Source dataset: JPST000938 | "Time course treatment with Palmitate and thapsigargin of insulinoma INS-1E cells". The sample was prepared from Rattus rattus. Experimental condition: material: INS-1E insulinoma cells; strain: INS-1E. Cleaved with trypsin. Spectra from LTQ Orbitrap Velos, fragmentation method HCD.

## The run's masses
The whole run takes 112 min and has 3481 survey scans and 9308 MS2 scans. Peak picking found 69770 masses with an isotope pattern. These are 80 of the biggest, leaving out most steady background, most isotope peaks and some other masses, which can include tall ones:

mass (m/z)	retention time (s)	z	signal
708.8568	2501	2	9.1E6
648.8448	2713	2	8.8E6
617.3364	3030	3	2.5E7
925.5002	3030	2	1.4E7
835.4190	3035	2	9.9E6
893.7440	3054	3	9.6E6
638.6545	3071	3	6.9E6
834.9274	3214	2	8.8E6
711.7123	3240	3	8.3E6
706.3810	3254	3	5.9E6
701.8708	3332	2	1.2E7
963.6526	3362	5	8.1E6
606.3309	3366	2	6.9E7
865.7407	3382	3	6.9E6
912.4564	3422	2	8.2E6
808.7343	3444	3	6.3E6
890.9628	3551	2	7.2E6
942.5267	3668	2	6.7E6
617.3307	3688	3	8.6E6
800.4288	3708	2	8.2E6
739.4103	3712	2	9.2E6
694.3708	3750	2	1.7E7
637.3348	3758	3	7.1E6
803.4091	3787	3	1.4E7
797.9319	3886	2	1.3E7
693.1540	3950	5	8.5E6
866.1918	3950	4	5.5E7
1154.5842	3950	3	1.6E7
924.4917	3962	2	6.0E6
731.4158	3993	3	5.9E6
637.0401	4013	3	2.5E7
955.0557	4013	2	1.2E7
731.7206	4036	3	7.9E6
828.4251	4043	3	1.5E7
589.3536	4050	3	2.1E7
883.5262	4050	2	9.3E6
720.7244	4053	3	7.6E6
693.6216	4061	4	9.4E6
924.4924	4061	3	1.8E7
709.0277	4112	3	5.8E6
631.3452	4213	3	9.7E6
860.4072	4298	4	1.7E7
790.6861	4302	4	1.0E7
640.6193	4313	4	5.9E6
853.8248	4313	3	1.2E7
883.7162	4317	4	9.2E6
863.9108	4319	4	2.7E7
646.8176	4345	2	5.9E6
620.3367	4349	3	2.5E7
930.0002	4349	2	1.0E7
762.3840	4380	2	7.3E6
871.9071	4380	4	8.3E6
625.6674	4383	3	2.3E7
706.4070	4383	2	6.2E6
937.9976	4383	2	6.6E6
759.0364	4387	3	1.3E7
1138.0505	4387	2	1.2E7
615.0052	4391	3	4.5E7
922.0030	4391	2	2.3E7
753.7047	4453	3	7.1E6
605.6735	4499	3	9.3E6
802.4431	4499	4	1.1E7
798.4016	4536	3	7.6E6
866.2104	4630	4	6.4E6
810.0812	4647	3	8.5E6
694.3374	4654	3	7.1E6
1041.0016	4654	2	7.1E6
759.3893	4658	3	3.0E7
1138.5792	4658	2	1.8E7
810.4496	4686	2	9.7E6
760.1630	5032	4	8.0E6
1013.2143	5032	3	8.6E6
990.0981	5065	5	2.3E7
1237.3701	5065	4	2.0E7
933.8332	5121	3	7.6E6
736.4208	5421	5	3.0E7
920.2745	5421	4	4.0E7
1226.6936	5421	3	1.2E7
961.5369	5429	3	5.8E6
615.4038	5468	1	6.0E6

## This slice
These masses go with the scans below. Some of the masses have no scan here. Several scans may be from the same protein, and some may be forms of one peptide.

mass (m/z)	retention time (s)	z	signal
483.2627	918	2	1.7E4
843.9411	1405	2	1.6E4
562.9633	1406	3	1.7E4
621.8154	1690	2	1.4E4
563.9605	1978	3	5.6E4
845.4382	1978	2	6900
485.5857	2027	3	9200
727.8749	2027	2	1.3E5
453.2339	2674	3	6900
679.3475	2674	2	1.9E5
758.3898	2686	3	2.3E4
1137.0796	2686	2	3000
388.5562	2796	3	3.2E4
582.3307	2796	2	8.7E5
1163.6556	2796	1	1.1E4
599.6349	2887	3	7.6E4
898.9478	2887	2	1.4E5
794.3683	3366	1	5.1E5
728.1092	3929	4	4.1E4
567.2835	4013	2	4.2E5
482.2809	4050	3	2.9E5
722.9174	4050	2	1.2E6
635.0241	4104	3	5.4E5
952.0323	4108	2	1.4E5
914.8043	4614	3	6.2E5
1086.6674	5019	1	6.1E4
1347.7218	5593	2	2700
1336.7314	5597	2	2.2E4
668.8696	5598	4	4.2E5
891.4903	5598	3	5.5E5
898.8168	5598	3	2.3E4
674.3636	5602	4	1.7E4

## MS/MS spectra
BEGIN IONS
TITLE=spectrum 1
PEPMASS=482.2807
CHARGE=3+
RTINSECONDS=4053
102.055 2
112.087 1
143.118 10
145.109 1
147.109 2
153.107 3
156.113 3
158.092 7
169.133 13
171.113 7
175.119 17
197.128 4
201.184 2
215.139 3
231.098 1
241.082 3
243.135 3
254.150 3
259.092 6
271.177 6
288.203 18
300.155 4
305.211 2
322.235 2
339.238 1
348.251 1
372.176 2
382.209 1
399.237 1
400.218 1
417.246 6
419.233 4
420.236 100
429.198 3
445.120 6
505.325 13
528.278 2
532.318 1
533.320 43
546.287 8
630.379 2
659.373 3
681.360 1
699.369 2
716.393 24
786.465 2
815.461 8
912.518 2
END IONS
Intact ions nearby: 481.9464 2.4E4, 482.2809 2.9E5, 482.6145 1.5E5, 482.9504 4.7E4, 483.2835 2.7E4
Marked peaks: 175.119 y(1), 288.203 y(2), 417.246 y(3), 546.287 y(4), 659.373 y(5), 716.393 y(6), 815.461 y(7), 912.518 y(8), 420.236 b(1), 533.320 b(2), 630.379 b(3), 786.465 b(5), 158.092 y(1)-NH3, 271.177 y(2)-NH3, 399.237 y(3)-H2O, 400.218 y(3)-NH3, 528.278 y(4)-H2O, 699.369 y(6)-NH3, 505.325 a(2), 143.118 int GL-CO, 169.133 int PV-CO, 171.113 int GL, 197.128 int PV, 215.139 int LE-CO, 231.098 int EE-CO, 241.082 int EE-H2O, 243.135 int LE, 254.150 int PVG, 259.092 int EE, 300.155 int GLE, 372.176 int LEE, 429.198 int GLEE, 102.055 immonium E, 112.087 immonium R-NH3, 305.211 tag ion
Sequences that fit:
#1 [iTRAQ8plex]-DLPVGLEELR [0.99]
Source protein: [histone H3]-trimethyl-L-lysine(4) demethylase (Kdm5c, A0ABK0LYB6, Rattus norvegicus)

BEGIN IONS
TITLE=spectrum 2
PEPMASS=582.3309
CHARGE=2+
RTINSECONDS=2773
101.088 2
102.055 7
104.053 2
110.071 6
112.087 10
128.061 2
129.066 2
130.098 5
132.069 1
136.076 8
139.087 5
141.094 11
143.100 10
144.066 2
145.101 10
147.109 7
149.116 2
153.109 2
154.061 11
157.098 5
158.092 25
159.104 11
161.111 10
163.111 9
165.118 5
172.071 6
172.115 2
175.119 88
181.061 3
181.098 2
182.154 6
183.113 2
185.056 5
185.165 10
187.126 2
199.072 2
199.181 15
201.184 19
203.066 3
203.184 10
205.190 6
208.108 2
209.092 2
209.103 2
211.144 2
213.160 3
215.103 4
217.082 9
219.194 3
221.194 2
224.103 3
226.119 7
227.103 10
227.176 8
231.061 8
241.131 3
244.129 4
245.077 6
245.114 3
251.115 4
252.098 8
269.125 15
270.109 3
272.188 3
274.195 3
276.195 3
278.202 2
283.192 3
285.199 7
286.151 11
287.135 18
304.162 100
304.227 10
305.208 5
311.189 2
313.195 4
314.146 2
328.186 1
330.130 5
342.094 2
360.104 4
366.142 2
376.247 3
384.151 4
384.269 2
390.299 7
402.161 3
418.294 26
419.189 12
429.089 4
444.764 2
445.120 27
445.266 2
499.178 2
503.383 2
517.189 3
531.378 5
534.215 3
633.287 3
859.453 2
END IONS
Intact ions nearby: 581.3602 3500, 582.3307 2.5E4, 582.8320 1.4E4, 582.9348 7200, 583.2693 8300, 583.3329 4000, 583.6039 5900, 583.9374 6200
Marked peaks: 175.119 y(1), 304.162 y(2), 419.189 y(3), 534.215 y(4), 633.287 y(5), 418.294 b(1), 531.378 b(2), 158.092 y(1)-NH3, 286.151 y(2)-H2O, 287.135 y(2)-NH3, 402.161 y(3)-NH3, 517.189 y(4)-NH3, 390.299 a(1), 503.383 a(2), 185.165 int LV-CO, 203.066 int DD-CO, 213.160 int LV, 215.103 int VD, 217.082 int DE-CO, 231.061 int DD, 245.077 int DE, 328.186 int LVD, 330.130 int VDD, 342.094 int DDE-H2O, 360.104 int DDE, 102.055 immonium E, 112.087 immonium R-NH3, 305.208 tag ion
Sequences that fit:
#1 [iTRAQ8plex]-LLVDDER [0.99]
Source protein: Alpha-mannosidase (Man2b1, F7FG85, Rattus norvegicus)

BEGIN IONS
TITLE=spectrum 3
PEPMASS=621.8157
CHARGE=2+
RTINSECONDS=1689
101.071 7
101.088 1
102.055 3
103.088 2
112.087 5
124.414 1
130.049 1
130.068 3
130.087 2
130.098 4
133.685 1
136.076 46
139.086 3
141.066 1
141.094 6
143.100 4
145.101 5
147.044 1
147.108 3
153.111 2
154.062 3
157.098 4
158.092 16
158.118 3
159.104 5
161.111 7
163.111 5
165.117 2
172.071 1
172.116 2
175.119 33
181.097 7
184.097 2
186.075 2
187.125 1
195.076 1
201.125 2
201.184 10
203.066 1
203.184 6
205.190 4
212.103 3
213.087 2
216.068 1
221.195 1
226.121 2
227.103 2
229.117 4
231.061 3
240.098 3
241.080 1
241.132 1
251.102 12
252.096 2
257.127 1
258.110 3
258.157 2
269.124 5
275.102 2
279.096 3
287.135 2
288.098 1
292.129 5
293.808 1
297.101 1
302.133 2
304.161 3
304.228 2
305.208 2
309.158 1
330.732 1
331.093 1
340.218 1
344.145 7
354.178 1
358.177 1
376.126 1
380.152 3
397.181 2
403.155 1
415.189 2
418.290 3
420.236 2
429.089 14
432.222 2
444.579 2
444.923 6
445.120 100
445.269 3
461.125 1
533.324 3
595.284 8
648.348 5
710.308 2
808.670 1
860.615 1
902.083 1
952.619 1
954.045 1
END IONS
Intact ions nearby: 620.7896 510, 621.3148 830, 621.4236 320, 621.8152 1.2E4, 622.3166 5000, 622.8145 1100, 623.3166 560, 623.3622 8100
Marked peaks: 175.119 y(1), 304.161 y(2), 432.222 y(3), 595.284 y(4), 710.308 y(5), 418.290 b(1), 533.324 b(2), 648.348 b(3), 158.092 y(1)-NH3, 287.135 y(2)-NH3, 415.189 y(3)-NH3, 101.071 immonium Q, 102.055 immonium E, 112.087 immonium R-NH3, 136.076 immonium Y, 305.208 tag ion
Sequences that fit:
#1 [iTRAQ8plex]-LDDYQER [0.99]
Source protein: Caprin-1 (Caprin1, Q5M9G3, Rattus norvegicus)

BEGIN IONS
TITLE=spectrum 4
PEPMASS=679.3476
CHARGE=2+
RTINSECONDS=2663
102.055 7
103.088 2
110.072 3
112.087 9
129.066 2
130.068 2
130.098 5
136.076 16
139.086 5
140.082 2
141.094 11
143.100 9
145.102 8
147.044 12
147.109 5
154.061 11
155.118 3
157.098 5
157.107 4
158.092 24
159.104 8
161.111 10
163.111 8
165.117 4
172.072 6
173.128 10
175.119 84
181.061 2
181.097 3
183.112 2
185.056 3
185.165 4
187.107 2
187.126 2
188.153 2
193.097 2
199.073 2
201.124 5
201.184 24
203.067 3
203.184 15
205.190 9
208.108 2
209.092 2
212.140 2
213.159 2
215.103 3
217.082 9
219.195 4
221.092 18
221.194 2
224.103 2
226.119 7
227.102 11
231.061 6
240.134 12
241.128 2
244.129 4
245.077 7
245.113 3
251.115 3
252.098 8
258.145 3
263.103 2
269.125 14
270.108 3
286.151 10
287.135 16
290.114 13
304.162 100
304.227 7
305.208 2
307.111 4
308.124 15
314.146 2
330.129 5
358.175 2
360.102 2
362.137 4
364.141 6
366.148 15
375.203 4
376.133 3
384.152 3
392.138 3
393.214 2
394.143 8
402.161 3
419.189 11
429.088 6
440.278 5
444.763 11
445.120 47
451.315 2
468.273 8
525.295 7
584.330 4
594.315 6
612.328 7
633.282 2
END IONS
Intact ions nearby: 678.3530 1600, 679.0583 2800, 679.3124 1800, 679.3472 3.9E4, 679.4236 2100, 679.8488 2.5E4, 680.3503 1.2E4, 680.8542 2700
Marked peaks: 175.119 y(1), 304.162 y(2), 419.189 y(3), 633.282 y(5), 468.273 b(1), 525.295 b(2), 612.328 b(3), 157.107 y(1)-H2O, 158.092 y(1)-NH3, 286.151 y(2)-H2O, 287.135 y(2)-NH3, 402.161 y(3)-NH3, 594.315 b(3)-H2O, 440.278 a(1), 584.330 a(3), 240.134 int GSI-H2O, 258.145 int GSI, 330.129 int VDD, 360.102 int DDE, 102.055 immonium E, 112.087 immonium R-NH3, 136.076 immonium Y, 305.208 tag ion
Sequences that fit:
#1 [iTRAQ8plex]-YGSIVDDER [0.99]
Source protein: IQ motif containing GTPase activating protein 2 (Iqgap2, A0A8I6AM38, Rattus norvegicus)

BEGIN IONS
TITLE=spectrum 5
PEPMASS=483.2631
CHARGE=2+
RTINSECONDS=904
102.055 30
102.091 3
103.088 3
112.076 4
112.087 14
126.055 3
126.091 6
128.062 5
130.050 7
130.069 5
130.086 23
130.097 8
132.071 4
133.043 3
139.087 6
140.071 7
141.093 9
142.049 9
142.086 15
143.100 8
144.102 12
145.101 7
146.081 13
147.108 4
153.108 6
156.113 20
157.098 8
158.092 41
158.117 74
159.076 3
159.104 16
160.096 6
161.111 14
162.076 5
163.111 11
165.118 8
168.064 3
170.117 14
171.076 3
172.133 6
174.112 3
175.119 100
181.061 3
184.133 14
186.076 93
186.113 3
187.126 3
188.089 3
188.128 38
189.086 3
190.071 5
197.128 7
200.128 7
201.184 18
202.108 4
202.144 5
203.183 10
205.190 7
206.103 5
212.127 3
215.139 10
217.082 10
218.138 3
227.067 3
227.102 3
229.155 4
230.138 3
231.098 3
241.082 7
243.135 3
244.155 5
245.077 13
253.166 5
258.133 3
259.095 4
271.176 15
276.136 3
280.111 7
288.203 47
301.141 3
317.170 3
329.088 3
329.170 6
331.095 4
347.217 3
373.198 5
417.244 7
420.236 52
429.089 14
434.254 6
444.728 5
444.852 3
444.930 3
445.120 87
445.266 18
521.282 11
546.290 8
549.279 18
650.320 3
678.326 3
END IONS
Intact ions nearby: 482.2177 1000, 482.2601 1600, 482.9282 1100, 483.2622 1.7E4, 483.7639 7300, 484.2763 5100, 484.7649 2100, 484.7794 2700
Marked peaks: -
Sequences that fit: no reliable match

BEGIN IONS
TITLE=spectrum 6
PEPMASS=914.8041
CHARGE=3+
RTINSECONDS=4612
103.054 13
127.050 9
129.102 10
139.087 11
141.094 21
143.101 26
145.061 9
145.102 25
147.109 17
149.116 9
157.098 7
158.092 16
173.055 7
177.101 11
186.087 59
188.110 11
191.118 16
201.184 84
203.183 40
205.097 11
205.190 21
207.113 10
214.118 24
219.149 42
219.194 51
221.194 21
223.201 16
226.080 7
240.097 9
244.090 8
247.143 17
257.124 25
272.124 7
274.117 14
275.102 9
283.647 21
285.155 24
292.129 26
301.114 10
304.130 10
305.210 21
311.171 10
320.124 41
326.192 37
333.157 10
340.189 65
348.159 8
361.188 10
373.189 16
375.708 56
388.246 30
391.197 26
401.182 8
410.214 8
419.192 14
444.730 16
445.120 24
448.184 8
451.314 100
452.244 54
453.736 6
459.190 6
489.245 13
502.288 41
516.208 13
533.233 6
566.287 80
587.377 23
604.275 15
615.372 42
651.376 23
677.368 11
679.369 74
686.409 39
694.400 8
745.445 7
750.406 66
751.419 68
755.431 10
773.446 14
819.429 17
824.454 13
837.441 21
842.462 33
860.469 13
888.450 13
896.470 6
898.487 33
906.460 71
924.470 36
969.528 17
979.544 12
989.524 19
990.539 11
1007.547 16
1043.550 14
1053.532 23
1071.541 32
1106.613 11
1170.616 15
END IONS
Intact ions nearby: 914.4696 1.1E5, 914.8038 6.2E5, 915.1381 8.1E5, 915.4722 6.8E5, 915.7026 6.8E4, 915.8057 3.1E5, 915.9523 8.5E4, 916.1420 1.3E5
Marked peaks: 451.314 y(1), 694.400 y(3), 751.419 y(4), 898.487 y(5), 969.528 y(6), 452.244 b(1), 566.287 b(2), 679.369 b(3), 750.406 b(4), 837.441 b(5), 924.470 b(6), 1071.541 b(7), 1170.616 b(8), 677.368 y(3)-NH3, 502.288 b(2)-CH4SO, 615.372 b(3)-CH4SO, 686.409 b(4)-CH4SO, 773.446 b(5)-CH4SO, 819.429 b(5)-H2O, 860.469 b(6)-CH4SO, 906.460 b(6)-H2O, 1007.547 b(7)-CH4SO, 1053.532 b(7)-H2O, 1106.613 b(8)-CH4SO, 651.376 a(3), 896.470 a(6), 1043.550 a(7), 257.124 int NAA, 272.124 int VN[Deamidated]G, 285.155 int VNA, 301.114 int GQD, 320.124 int N[Deamidated]GF, 333.157 int FGQ, 361.188 int FVN, 419.192 int FVN[Deamidated]G, 448.184 int FGQD, 305.210 tag ion
Sequences that fit:
#1 [iTRAQ8plex]-M[Oxidation]NLASSFVN[Deamidated]GFVNAAFGQDK[iTRAQ8plex] [0.75]
#2 [iTRAQ8plex]-M[Oxidation]NLASSFVNGFVN[Deamidated]AAFGQDK[iTRAQ8plex] [0.15]
Source protein: 26S proteasome non-ATPase regulatory subunit 2 (Psmd2, Q4FZT9, Rattus norvegicus)

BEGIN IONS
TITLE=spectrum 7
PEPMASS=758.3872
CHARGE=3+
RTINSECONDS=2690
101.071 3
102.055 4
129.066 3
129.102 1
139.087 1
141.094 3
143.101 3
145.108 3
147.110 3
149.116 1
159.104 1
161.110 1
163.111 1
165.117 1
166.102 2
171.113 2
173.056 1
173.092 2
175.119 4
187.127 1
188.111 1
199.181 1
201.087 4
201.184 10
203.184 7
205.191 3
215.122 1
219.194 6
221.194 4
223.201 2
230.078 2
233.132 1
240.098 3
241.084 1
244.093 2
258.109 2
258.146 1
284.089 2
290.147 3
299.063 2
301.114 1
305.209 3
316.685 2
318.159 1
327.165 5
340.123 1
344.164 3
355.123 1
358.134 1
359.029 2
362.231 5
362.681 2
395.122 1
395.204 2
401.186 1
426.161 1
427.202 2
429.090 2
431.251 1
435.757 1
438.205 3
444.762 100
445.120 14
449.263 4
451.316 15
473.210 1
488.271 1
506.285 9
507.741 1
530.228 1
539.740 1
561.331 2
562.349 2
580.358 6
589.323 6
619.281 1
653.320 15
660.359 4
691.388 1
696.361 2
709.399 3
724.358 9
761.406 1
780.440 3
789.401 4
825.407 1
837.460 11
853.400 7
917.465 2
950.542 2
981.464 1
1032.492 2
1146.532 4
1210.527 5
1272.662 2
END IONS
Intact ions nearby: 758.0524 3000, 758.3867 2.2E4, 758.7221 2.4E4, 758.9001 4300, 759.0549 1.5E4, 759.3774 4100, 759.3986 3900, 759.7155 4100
Marked peaks: 451.316 y(1), 580.358 y(2), 709.399 y(3), 780.440 y(4), 837.460 y(5), 950.542 y(6), 362.231 b(1), 449.263 b(2), 506.285 b(3), 653.320 b(4), 724.358 b(5), 853.400 b(6), 981.464 b(7), 1210.527 b(10), 562.349 y(2)-H2O, 691.388 y(3)-H2O, 431.251 b(2)-H2O, 488.271 b(3)-H2O, 589.323 b(4)-CH4SO, 660.359 b(5)-CH4SO, 789.401 b(6)-CH4SO, 917.465 b(7)-CH4SO, 1032.492 b(8)-CH4SO, 1146.532 b(10)-CH4SO, 696.361 a(5), 825.407 a(6), 230.078 int DGG, 240.098 int GAE-H2O, 258.109 int GAE, 301.114 int QDG, 358.134 int QDGG, 101.071 immonium Q, 102.055 immonium E, 305.209 tag ion
Sequences that fit:
#1 [iTRAQ8plex]-GSGM[Oxidation]AEQDGGLIGAEEK[iTRAQ8plex] [0.99]
Source protein: Amyloid beta precursor like protein 2 (Aplp2, P15943, Rattus norvegicus)

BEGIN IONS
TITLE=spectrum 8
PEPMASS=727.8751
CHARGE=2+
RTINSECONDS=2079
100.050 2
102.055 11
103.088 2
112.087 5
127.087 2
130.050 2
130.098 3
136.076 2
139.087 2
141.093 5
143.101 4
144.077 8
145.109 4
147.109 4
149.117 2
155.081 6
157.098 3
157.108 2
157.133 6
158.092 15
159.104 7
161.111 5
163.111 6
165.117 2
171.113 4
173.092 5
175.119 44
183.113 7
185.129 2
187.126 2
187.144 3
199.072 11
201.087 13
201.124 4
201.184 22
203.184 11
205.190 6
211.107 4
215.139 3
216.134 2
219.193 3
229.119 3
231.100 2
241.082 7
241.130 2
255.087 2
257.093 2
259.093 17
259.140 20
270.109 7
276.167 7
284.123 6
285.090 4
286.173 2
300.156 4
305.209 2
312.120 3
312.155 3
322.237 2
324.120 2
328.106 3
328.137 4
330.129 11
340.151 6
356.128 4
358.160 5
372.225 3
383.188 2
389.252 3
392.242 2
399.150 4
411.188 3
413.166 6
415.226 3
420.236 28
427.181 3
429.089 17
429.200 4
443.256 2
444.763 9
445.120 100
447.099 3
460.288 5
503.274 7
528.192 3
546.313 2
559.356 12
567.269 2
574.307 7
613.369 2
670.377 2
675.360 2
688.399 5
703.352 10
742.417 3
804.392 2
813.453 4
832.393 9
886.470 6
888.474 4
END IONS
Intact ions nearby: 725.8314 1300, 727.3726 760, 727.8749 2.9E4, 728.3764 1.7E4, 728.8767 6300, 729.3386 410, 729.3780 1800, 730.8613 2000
Marked peaks: 175.119 y(1), 276.167 y(2), 389.252 y(3), 460.288 y(4), 559.356 y(5), 688.399 y(6), 888.474 y(8), 420.236 b(1), 567.269 b(2), 157.108 y(1)-H2O, 158.092 y(1)-NH3, 259.140 y(2)-NH3, 372.225 y(3)-NH3, 443.256 y(4)-NH3, 503.274 b(2)-CH4SO, 574.307 b(3)-CH4SO, 703.352 b(4)-CH4SO, 832.393 b(5)-CH4SO, 392.242 a(1), 286.173 int AIT, 300.156 int EVA, 312.120 int AEE-H2O, 330.129 int AEE, 340.151 int EEV-H2O, 358.160 int EEV, 429.200 int AEEV, 102.055 immonium E, 112.087 immonium R-NH3, 305.209 tag ion
Sequences that fit:
#1 [iTRAQ8plex]-DM[Oxidation]AEEVAITR [0.99]
Source protein: 2-oxoglutarate dehydrogenase complex component E1 (Ogdh, Q5XI78, Rattus norvegicus)

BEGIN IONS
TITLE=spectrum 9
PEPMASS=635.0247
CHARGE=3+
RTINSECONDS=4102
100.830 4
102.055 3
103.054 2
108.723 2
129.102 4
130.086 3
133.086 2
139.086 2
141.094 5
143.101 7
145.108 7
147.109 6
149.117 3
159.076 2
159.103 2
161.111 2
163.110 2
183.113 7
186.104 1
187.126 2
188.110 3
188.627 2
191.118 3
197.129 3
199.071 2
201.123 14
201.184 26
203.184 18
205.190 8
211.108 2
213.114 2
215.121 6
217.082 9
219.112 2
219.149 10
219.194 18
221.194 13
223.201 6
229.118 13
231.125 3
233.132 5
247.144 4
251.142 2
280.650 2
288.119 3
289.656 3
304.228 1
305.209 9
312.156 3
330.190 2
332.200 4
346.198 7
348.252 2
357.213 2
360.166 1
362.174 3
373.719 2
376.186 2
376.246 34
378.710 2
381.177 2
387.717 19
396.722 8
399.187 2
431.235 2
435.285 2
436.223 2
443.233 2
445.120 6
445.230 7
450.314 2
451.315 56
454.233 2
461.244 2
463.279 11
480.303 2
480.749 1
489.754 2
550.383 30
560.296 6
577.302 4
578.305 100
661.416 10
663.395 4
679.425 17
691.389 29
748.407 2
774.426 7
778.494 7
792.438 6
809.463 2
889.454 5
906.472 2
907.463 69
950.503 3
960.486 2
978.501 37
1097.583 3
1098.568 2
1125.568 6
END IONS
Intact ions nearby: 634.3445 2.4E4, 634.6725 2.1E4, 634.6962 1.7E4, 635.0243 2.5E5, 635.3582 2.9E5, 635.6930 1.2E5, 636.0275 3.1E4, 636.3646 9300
Marked peaks: 451.315 y(1), 550.383 y(2), 679.425 y(3), 778.494 y(4), 376.246 b(1), 463.279 b(2), 578.305 b(3), 691.389 b(4), 792.438 b(5), 907.463 b(6), 978.501 b(7), 1125.568 b(8), 661.416 y(3)-H2O, 560.296 b(3)-H2O, 774.426 b(5)-H2O, 889.454 b(6)-H2O, 960.486 b(7)-H2O, 348.252 a(1), 435.285 a(2), 663.395 a(4), 950.503 a(7), 1097.583 a(8), 191.118 int AF-CO, 199.071 int TD-H2O, 201.123 int DL-CO, 217.082 int TD, 219.112 int AF, 219.149 int FV-CO, 229.118 int DL, 247.144 int FV, 288.119 int TDA, 376.186 int FVE, 102.055 immonium E, 305.209 tag ion, 1098.568 a(8) M+1
Sequences that fit:
#1 [iTRAQ8plex]-ASDLTDAFVEVK[iTRAQ8plex] [0.99]
Source protein: C2 calcium-dependent domain containing 5 (C2cd5, A0ABK0LND7, Rattus norvegicus)

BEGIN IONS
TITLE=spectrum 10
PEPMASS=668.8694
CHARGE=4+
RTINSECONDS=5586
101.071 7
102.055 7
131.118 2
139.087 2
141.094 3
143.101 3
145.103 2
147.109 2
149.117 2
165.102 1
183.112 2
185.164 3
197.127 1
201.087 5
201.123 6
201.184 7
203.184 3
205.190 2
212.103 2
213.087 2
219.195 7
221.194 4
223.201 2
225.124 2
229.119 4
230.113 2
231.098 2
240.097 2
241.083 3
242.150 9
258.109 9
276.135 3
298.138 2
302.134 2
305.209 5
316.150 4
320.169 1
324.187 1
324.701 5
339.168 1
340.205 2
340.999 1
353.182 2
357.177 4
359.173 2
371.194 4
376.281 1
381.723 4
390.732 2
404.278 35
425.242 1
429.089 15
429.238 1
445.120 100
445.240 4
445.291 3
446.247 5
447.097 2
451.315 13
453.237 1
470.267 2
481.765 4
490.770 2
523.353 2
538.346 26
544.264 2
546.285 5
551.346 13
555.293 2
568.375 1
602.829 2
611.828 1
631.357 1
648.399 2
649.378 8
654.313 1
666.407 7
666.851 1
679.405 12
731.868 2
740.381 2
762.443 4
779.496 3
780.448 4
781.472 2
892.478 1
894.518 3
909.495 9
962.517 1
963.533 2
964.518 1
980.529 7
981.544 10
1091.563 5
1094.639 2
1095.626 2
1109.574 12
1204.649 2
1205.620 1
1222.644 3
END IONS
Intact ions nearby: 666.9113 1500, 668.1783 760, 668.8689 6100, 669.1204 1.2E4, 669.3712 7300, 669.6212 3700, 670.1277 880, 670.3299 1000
Marked peaks: 451.315 y(1), 538.346 y(2), 666.407 y(3), 779.496 y(4), 894.518 y(5), 981.544 y(6), 1094.639 y(7), 404.278 b(1), 551.346 b(2), 679.405 b(3), 780.448 b(4), 909.495 b(5), 980.529 b(6), 1109.574 b(7), 1222.644 b(8), 648.399 y(3)-H2O, 649.378 y(3)-NH3, 324.701 y(3)-H2O++, 964.518 y(6)-NH3, 762.443 b(4)-H2O, 892.478 b(5)-NH3, 962.517 b(6)-H2O, 1091.563 b(7)-H2O, 1204.649 b(8)-H2O, 1205.620 b(8)-NH3, 376.281 a(1), 523.353 a(2), 298.138 int ISD-H2O, 302.134 int TEA, 316.150 int ISD, 339.168 int QEV-H2O, 353.182 int ELQ-H2O, 357.177 int QEV, 371.194 int ELQ, 429.238 int EVIS, 101.071 immonium Q, 102.055 immonium E, 305.209 tag ion, 1095.626 y(7) M+1
Sequences that fit:
#1 [iTRAQ8plex]-VFQTEAELQEVISDLQSK[iTRAQ8plex] [0.99]
Source protein: DNA repair protein RAD50 (Rad50, Q9JIL8, Rattus norvegicus)

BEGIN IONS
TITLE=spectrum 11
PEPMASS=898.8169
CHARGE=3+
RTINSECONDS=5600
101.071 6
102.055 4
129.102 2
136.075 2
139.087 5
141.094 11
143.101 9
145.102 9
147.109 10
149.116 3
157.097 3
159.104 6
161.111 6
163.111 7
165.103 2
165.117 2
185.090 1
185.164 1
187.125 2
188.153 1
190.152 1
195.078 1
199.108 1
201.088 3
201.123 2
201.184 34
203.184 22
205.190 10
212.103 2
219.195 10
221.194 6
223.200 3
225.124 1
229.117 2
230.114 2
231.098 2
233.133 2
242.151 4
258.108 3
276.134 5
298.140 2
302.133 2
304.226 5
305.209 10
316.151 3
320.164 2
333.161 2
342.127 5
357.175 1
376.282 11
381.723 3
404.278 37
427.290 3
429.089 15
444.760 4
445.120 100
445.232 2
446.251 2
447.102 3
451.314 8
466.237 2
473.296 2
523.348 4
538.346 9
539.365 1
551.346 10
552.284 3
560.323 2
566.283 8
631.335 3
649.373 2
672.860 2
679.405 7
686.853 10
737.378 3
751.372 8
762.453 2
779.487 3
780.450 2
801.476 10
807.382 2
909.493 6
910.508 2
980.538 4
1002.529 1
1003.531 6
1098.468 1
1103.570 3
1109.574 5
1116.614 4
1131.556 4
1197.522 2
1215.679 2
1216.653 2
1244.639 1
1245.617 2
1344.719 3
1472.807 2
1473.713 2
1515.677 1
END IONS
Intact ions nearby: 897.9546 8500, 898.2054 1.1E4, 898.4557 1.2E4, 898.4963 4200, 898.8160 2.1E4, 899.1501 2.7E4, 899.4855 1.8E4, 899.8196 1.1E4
Compared with scan 10, the neutral mass is about 21.98 Da heavier. Recurring here: scan 10's b(3), b(4), b(5), b(6), b(7), y(1), y(2) and y(4). Shifted by that mass: that scan's y(6) to 1003.531, y(7) to 1116.614.
Marked peaks: 451.314 y(1), 538.346 y(2), 779.487 y(4), 1003.531 y(6), 1116.614 y(7), 1215.679 y(8), 1344.719 y(9), 672.860 y(9)++, 404.278 b(1), 551.346 b(2), 679.405 b(3), 780.450 b(4), 909.493 b(5), 980.538 b(6), 1109.574 b(7), 649.373 y(3)-NH3, 376.282 a(1), 523.348 a(2), 302.133 int TEA, 357.175 int QEV, 101.071 immonium Q, 102.055 immonium E, 305.209 tag ion, 910.508 b(5) M+1
Sequences that fit:
#1 [iTRAQ8plex]-VFQTEAELQEVISDLQSK[iTRAQ8plex] plus a sodium ion in place of a proton (+21.982 Da), site not determined [0.90]
Source protein: DNA repair protein RAD50 (Rad50, Q9JIL8, Rattus norvegicus)

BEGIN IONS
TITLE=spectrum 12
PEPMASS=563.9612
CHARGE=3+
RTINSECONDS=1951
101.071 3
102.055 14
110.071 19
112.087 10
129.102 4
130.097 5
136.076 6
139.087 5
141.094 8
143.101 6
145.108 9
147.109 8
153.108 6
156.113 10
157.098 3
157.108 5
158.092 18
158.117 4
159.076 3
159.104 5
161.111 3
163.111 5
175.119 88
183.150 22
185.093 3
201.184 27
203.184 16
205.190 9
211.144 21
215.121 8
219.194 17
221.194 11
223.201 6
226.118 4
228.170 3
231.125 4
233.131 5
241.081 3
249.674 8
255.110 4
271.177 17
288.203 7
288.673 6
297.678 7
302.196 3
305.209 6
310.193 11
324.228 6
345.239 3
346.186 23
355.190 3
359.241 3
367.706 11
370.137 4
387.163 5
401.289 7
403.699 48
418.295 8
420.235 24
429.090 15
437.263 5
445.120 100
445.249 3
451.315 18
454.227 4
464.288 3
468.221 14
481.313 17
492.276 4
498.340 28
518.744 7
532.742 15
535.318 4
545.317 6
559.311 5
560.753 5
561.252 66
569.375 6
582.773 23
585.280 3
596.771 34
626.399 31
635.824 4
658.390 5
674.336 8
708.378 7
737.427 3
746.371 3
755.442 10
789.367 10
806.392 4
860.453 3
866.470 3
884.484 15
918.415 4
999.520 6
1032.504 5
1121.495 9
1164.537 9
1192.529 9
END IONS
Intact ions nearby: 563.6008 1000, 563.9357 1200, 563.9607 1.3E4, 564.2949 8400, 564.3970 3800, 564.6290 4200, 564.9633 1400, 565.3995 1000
Marked peaks: 175.119 y(1), 288.203 y(2), 401.289 y(3), 498.340 y(4), 249.674 y(4)++, 569.375 y(5), 626.399 y(6), 755.442 y(7), 884.484 y(8), 999.520 y(9), 635.824 y(11)++, 420.235 b(1), 288.673 b(2)++, 346.186 b(3)++, 806.392 b(4), 403.699 b(4)++, 468.221 b(5)++, 532.742 b(6)++, 1121.495 b(7), 561.252 b(7)++, 1192.529 b(8), 596.771 b(8)++, 157.108 y(1)-H2O, 158.092 y(1)-NH3, 271.177 y(2)-NH3, 481.313 y(4)-NH3, 737.427 y(7)-H2O, 866.470 y(8)-H2O, 559.311 b(2)-NH3, 674.336 b(3)-NH3, 789.367 b(4)-NH3, 918.415 b(5)-NH3, 1164.537 a(8), 183.150 int PL-CO, 211.144 int PL, 226.118 int GAP, 324.228 int PLL, 387.163 int RDD, 102.055 immonium E, 112.087 immonium R-NH3, 305.209 tag ion
Sequences that fit:
#1 [iTRAQ8plex]-DRDDEEGAPLLR [0.99]
Source protein: H(+)/Cl(-) exchange transporter 7 (Clcn7, P51799, Rattus norvegicus)

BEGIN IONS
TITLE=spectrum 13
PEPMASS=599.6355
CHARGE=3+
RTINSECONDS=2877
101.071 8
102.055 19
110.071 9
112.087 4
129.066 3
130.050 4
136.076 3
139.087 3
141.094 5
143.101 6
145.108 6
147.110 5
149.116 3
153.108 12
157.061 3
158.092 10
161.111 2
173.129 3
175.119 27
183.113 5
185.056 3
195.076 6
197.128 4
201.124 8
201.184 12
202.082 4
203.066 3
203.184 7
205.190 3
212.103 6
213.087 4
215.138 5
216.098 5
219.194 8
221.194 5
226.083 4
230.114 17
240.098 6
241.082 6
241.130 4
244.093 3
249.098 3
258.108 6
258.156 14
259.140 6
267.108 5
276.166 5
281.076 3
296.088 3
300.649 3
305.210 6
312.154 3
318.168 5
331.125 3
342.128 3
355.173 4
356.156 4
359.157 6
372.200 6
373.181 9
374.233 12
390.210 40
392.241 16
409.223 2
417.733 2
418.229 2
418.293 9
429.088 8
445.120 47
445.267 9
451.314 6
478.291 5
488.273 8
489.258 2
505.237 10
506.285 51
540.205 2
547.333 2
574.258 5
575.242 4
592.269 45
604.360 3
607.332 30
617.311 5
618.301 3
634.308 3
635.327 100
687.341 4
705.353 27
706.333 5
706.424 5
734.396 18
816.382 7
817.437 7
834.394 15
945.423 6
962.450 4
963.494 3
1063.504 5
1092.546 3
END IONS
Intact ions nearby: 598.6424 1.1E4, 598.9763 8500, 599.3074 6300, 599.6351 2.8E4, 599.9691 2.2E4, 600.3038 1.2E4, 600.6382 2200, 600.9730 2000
Marked peaks: 175.119 y(1), 276.166 y(2), 390.210 y(3), 505.237 y(4), 592.269 y(5), 705.353 y(6), 834.394 y(7), 962.450 y(8), 1063.504 y(9), 392.241 b(1), 506.285 b(2), 635.327 b(3), 734.396 b(4), 963.494 b(6), 1092.546 b(7), 158.092 y(1)-NH3, 258.156 y(2)-H2O, 259.140 y(2)-NH3, 372.200 y(3)-H2O, 373.181 y(3)-NH3, 574.258 y(5)-H2O, 575.242 y(5)-NH3, 687.341 y(6)-H2O, 816.382 y(7)-H2O, 945.423 y(8)-NH3, 488.273 b(2)-H2O, 489.258 b(2)-NH3, 618.301 b(3)-NH3, 817.437 b(5)-H2O, 478.291 a(2), 607.332 a(3), 173.129 int VT-CO, 183.113 int VT-H2O, 185.056 int SD-H2O, 201.124 int VT, 203.066 int SD, 212.103 int TQ-H2O, 216.098 int NT, 226.083 int NE-H2O, 230.114 int TQ, 240.098 int QE-H2O, 244.093 int NE, 258.108 int QE, 331.125 int DNT, 359.157 int TQE, 101.071 immonium Q, 102.055 immonium E, 112.087 immonium R-NH3, 305.210 tag ion
Sequences that fit:
#1 [iTRAQ8plex]-SNEVTQEISDNTR [0.99]
Source protein: Mitogen-activated protein kinase kinase kinase kinase 3 (Map4k3, Q924I2, Rattus norvegicus)

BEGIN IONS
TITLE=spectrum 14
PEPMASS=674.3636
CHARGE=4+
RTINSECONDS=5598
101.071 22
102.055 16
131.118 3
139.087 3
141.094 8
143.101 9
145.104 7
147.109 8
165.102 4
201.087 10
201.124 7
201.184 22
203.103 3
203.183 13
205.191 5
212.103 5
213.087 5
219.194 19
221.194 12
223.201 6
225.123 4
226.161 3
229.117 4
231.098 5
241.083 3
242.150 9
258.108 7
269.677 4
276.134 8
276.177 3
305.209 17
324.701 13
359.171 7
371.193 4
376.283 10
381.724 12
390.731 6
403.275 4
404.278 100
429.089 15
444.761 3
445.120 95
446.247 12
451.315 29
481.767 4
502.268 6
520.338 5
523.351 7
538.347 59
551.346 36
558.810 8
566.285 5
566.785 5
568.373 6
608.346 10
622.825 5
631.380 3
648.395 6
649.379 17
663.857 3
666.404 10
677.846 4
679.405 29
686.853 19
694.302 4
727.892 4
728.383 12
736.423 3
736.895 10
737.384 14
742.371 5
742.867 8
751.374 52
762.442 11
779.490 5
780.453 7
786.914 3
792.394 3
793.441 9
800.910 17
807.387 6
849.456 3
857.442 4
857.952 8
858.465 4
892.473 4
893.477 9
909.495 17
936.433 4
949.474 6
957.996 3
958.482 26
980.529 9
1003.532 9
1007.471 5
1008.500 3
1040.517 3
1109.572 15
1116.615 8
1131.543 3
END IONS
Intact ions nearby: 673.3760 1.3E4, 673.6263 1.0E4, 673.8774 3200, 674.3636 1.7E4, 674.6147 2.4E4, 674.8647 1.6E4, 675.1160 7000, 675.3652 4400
Same neutral mass as scan 11, at another charge and at about the same time. The peaks in common include scan 11's b(5), b(6), b(7), y(1), y(2), y(4), y(6) and y(7).
Marked peaks: 451.315 y(1), 226.161 y(1)++, 538.347 y(2), 269.677 y(2)++, 666.404 y(3), 779.490 y(4), 1003.532 y(6), 502.268 y(6)++, 1116.615 y(7), 558.810 y(7)++, 608.346 y(8)++, 736.895 y(10)++, 793.441 y(11)++, 857.952 y(12)++, 893.477 y(13)++, 957.996 y(14)++, 404.278 b(1), 551.346 b(2), 679.405 b(3), 780.453 b(4), 909.495 b(5), 980.529 b(6), 1109.572 b(7), 520.338 y(2)-H2O, 648.395 y(3)-H2O, 649.379 y(3)-NH3, 324.701 y(3)-H2O++, 663.857 y(9)-H2O++, 727.892 y(10)-H2O++, 728.383 y(10)-NH3++, 949.474 y(14)-NH3++, 762.442 b(4)-H2O, 892.473 b(5)-NH3, 376.283 a(1), 523.351 a(2), 201.087 int EA, 201.124 int IS, 203.103 int TE-CO, 213.087 int TE-H2O, 229.117 int EV, 231.098 int TE, 242.150 int LQ, 258.108 int QE, 276.134 int FQ, 371.193 int ELQ, 101.071 immonium Q, 102.055 immonium E, 305.209 tag ion, 858.465 y(12)++ M+1
Sequences that fit:
#1 [iTRAQ8plex]-VFQTEAELQEVISDLQSK[iTRAQ8plex] with a sodium ion in place of a proton (+21.982 Da) (unlocalised) [0.90]
Source protein: DNA repair protein RAD50 (Rad50, Q9JIL8, Rattus norvegicus)

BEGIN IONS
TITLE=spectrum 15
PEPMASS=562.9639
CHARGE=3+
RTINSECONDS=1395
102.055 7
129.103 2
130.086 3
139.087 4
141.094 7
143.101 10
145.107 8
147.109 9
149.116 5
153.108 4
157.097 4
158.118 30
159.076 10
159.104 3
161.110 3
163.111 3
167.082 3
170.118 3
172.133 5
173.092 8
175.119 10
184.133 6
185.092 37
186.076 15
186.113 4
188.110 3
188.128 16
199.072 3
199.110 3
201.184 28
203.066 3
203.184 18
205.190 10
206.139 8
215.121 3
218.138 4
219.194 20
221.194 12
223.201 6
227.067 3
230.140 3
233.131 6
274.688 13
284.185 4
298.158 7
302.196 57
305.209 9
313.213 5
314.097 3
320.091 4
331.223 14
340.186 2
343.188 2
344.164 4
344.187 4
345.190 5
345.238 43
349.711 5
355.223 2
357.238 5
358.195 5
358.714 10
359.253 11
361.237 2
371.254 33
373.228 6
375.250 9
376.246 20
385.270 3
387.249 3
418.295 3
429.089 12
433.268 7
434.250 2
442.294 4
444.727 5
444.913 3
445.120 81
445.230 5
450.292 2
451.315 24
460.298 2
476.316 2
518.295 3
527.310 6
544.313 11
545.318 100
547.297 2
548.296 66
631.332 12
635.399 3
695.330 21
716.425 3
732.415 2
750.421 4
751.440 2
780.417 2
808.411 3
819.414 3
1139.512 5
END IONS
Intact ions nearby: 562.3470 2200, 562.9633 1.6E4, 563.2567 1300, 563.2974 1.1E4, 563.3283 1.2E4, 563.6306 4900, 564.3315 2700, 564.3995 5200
Marked peaks: 451.315 y(1), 274.688 y(2)++, 635.399 y(3), 750.421 y(4), 376.246 b(1), 433.268 b(2), 548.296 b(3), 695.330 b(4), 808.411 b(5), 1139.512 b(8), 732.415 y(4)-H2O, 631.332 b(4)-CH4SO, 780.417 a(5), 102.055 immonium E, 305.209 tag ion
Sequences that fit:
#1 [iTRAQ8plex]-AGDM[Oxidation]LEDSPK[iTRAQ8plex] [0.99]
Source protein: Hepatoma-derived growth factor (Hdgf, Q8VHK7, Rattus norvegicus)

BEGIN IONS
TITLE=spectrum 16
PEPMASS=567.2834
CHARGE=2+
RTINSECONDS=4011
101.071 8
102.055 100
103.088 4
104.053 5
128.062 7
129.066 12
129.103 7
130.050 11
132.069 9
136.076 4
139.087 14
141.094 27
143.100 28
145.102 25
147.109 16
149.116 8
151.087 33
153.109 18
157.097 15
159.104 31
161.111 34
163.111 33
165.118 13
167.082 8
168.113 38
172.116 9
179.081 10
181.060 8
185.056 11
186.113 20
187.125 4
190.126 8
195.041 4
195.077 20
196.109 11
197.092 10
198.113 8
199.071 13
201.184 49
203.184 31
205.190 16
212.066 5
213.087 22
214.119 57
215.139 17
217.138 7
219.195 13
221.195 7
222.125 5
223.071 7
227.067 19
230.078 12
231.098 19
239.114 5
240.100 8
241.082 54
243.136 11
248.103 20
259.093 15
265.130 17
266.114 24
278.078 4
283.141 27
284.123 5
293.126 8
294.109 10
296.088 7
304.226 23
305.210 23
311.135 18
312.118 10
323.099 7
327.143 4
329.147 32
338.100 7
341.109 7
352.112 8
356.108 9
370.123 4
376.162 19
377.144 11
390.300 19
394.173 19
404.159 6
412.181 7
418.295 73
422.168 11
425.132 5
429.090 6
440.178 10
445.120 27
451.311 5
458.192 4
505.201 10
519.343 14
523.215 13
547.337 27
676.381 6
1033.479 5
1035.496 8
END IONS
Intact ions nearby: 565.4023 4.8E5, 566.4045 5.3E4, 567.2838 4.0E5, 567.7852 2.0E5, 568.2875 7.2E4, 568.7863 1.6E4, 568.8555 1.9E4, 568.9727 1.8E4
Marked peaks: -
Sequences that fit: no peptide assigned

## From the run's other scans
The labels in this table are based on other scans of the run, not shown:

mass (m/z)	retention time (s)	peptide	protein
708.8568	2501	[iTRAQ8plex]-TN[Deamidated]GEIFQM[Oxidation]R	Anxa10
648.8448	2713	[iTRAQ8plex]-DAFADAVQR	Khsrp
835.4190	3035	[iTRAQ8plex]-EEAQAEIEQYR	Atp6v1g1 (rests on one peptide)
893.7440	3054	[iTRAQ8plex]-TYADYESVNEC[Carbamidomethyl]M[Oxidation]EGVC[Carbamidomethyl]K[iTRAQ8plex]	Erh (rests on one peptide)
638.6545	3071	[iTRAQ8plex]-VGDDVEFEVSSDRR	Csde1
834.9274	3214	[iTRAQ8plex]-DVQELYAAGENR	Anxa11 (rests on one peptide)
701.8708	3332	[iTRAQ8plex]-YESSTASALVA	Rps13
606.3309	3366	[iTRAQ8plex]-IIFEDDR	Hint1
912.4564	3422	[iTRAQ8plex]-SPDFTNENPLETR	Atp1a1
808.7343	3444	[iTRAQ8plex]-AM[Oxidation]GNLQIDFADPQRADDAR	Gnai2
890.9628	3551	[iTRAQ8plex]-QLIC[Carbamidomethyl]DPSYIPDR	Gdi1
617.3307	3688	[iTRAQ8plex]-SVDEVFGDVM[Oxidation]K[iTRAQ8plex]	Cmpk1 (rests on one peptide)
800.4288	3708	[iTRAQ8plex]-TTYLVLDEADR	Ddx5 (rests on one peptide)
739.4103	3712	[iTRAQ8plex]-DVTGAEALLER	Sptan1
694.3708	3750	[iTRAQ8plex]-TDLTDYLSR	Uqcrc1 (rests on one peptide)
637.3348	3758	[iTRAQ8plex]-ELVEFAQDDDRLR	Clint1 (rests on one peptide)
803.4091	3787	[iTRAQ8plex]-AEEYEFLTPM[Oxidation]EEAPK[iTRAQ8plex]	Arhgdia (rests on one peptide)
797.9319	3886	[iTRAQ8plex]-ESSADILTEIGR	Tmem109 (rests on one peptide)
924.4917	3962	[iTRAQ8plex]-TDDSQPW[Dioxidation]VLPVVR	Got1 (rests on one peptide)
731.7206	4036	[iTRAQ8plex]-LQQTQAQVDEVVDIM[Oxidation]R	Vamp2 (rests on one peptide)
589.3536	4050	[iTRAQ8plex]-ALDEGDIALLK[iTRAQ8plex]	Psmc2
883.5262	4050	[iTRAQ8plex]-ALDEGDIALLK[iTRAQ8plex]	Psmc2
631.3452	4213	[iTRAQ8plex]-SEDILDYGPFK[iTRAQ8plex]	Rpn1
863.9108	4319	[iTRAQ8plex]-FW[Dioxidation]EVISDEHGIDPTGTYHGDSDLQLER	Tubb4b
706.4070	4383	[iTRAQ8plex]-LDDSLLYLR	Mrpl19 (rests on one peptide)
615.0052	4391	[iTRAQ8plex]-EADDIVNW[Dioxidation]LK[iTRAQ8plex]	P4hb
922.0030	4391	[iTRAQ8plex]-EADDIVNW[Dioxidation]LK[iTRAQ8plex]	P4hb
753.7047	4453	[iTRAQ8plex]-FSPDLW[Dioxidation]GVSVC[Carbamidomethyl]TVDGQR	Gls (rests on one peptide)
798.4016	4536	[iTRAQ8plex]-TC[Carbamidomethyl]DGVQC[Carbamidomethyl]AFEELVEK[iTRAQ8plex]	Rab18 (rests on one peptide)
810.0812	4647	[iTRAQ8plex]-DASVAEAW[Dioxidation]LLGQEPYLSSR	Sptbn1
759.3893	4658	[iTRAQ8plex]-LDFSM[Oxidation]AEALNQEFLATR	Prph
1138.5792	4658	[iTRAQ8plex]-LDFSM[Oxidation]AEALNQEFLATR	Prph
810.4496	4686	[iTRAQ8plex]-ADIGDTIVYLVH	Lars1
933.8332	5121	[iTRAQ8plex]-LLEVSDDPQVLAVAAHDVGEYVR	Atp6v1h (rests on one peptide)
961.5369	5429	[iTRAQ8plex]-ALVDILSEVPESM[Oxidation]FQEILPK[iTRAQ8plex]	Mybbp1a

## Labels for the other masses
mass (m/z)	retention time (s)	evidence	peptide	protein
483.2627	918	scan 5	unknown	-
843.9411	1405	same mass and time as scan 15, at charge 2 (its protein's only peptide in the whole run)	[iTRAQ8plex]-AGDM[Oxidation]LEDSPK[iTRAQ8plex]	Hdgf (rests on one peptide)
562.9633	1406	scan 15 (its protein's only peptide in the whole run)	[iTRAQ8plex]-AGDM[Oxidation]LEDSPK[iTRAQ8plex]	Hdgf (rests on one peptide)
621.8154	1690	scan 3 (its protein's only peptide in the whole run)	[iTRAQ8plex]-LDDYQER	Caprin1 (rests on one peptide)
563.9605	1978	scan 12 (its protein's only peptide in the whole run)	[iTRAQ8plex]-DRDDEEGAPLLR	Clcn7 (rests on one peptide)
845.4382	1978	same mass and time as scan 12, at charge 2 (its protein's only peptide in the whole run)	[iTRAQ8plex]-DRDDEEGAPLLR	Clcn7 (rests on one peptide)
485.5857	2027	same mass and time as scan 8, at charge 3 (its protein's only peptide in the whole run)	[iTRAQ8plex]-DM[Oxidation]AEEVAITR	Ogdh (rests on one peptide)
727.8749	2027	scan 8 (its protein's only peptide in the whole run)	[iTRAQ8plex]-DM[Oxidation]AEEVAITR	Ogdh (rests on one peptide)
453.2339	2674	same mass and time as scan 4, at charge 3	[iTRAQ8plex]-YGSIVDDER	Iqgap2
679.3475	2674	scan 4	[iTRAQ8plex]-YGSIVDDER	Iqgap2
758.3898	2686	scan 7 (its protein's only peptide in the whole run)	[iTRAQ8plex]-GSGM[Oxidation]AEQDGGLIGAEEK[iTRAQ8plex]	Aplp2 (rests on one peptide)
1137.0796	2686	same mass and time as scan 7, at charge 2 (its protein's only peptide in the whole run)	[iTRAQ8plex]-GSGM[Oxidation]AEQDGGLIGAEEK[iTRAQ8plex]	Aplp2 (rests on one peptide)
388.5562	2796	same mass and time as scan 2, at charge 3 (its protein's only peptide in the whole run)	[iTRAQ8plex]-LLVDDER	Man2b1 (rests on one peptide)
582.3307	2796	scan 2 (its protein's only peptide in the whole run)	[iTRAQ8plex]-LLVDDER	Man2b1 (rests on one peptide)
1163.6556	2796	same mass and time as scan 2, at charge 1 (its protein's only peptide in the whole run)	[iTRAQ8plex]-LLVDDER	Man2b1 (rests on one peptide)
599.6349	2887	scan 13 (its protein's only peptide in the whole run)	[iTRAQ8plex]-SNEVTQEISDNTR	Map4k3 (rests on one peptide)
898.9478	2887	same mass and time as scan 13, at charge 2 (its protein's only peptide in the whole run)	[iTRAQ8plex]-SNEVTQEISDNTR	Map4k3 (rests on one peptide)
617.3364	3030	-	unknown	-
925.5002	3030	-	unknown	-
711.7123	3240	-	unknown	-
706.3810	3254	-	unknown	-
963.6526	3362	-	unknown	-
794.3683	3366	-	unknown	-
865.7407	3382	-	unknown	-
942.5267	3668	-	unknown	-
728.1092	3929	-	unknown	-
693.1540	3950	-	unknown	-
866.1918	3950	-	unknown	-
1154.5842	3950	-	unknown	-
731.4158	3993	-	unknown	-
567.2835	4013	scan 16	unknown	-
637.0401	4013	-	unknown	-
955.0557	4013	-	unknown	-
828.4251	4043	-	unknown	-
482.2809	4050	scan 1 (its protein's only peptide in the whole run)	[iTRAQ8plex]-DLPVGLEELR	Kdm5c (rests on one peptide)
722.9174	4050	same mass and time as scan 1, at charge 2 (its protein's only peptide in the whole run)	[iTRAQ8plex]-DLPVGLEELR	Kdm5c (rests on one peptide)
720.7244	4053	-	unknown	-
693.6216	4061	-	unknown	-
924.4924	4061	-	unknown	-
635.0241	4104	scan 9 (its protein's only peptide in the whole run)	[iTRAQ8plex]-ASDLTDAFVEVK[iTRAQ8plex]	C2cd5 (rests on one peptide)
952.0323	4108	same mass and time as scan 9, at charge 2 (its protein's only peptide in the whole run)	[iTRAQ8plex]-ASDLTDAFVEVK[iTRAQ8plex]	C2cd5 (rests on one peptide)
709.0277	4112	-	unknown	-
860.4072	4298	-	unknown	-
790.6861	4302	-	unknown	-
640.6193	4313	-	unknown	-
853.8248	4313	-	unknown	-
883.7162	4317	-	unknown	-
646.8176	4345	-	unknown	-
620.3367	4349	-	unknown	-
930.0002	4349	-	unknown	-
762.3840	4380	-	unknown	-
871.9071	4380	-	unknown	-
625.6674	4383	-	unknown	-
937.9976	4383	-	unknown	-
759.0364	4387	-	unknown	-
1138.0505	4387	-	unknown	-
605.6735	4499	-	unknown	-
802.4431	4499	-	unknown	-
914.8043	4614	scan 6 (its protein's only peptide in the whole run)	[iTRAQ8plex]-M[Oxidation]NLASSFVN[Deamidated]GFVNAAFGQDK[iTRAQ8plex] (uncertain)	Psmd2 (rests on one peptide)
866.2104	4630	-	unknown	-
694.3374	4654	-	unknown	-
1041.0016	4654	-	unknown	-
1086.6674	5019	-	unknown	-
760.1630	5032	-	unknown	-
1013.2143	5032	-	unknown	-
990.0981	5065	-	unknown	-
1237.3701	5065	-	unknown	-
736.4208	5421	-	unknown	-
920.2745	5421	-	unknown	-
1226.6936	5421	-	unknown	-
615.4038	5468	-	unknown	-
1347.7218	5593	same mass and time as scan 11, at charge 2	[iTRAQ8plex]-VFQTEAELQEVISDLQSK[iTRAQ8plex] with a sodium ion in place of a proton (+21.982 Da); the site is not settled	Rad50
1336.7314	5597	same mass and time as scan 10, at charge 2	[iTRAQ8plex]-VFQTEAELQEVISDLQSK[iTRAQ8plex]	Rad50
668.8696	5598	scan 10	[iTRAQ8plex]-VFQTEAELQEVISDLQSK[iTRAQ8plex]	Rad50
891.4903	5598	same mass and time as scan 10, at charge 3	[iTRAQ8plex]-VFQTEAELQEVISDLQSK[iTRAQ8plex]	Rad50
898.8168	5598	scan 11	[iTRAQ8plex]-VFQTEAELQEVISDLQSK[iTRAQ8plex] with a sodium ion in place of a proton (+21.982 Da); the site is not settled	Rad50
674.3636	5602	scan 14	[iTRAQ8plex]-VFQTEAELQEVISDLQSK[iTRAQ8plex] + a sodium ion in place of a proton (+21.982 Da) (site open)	Rad50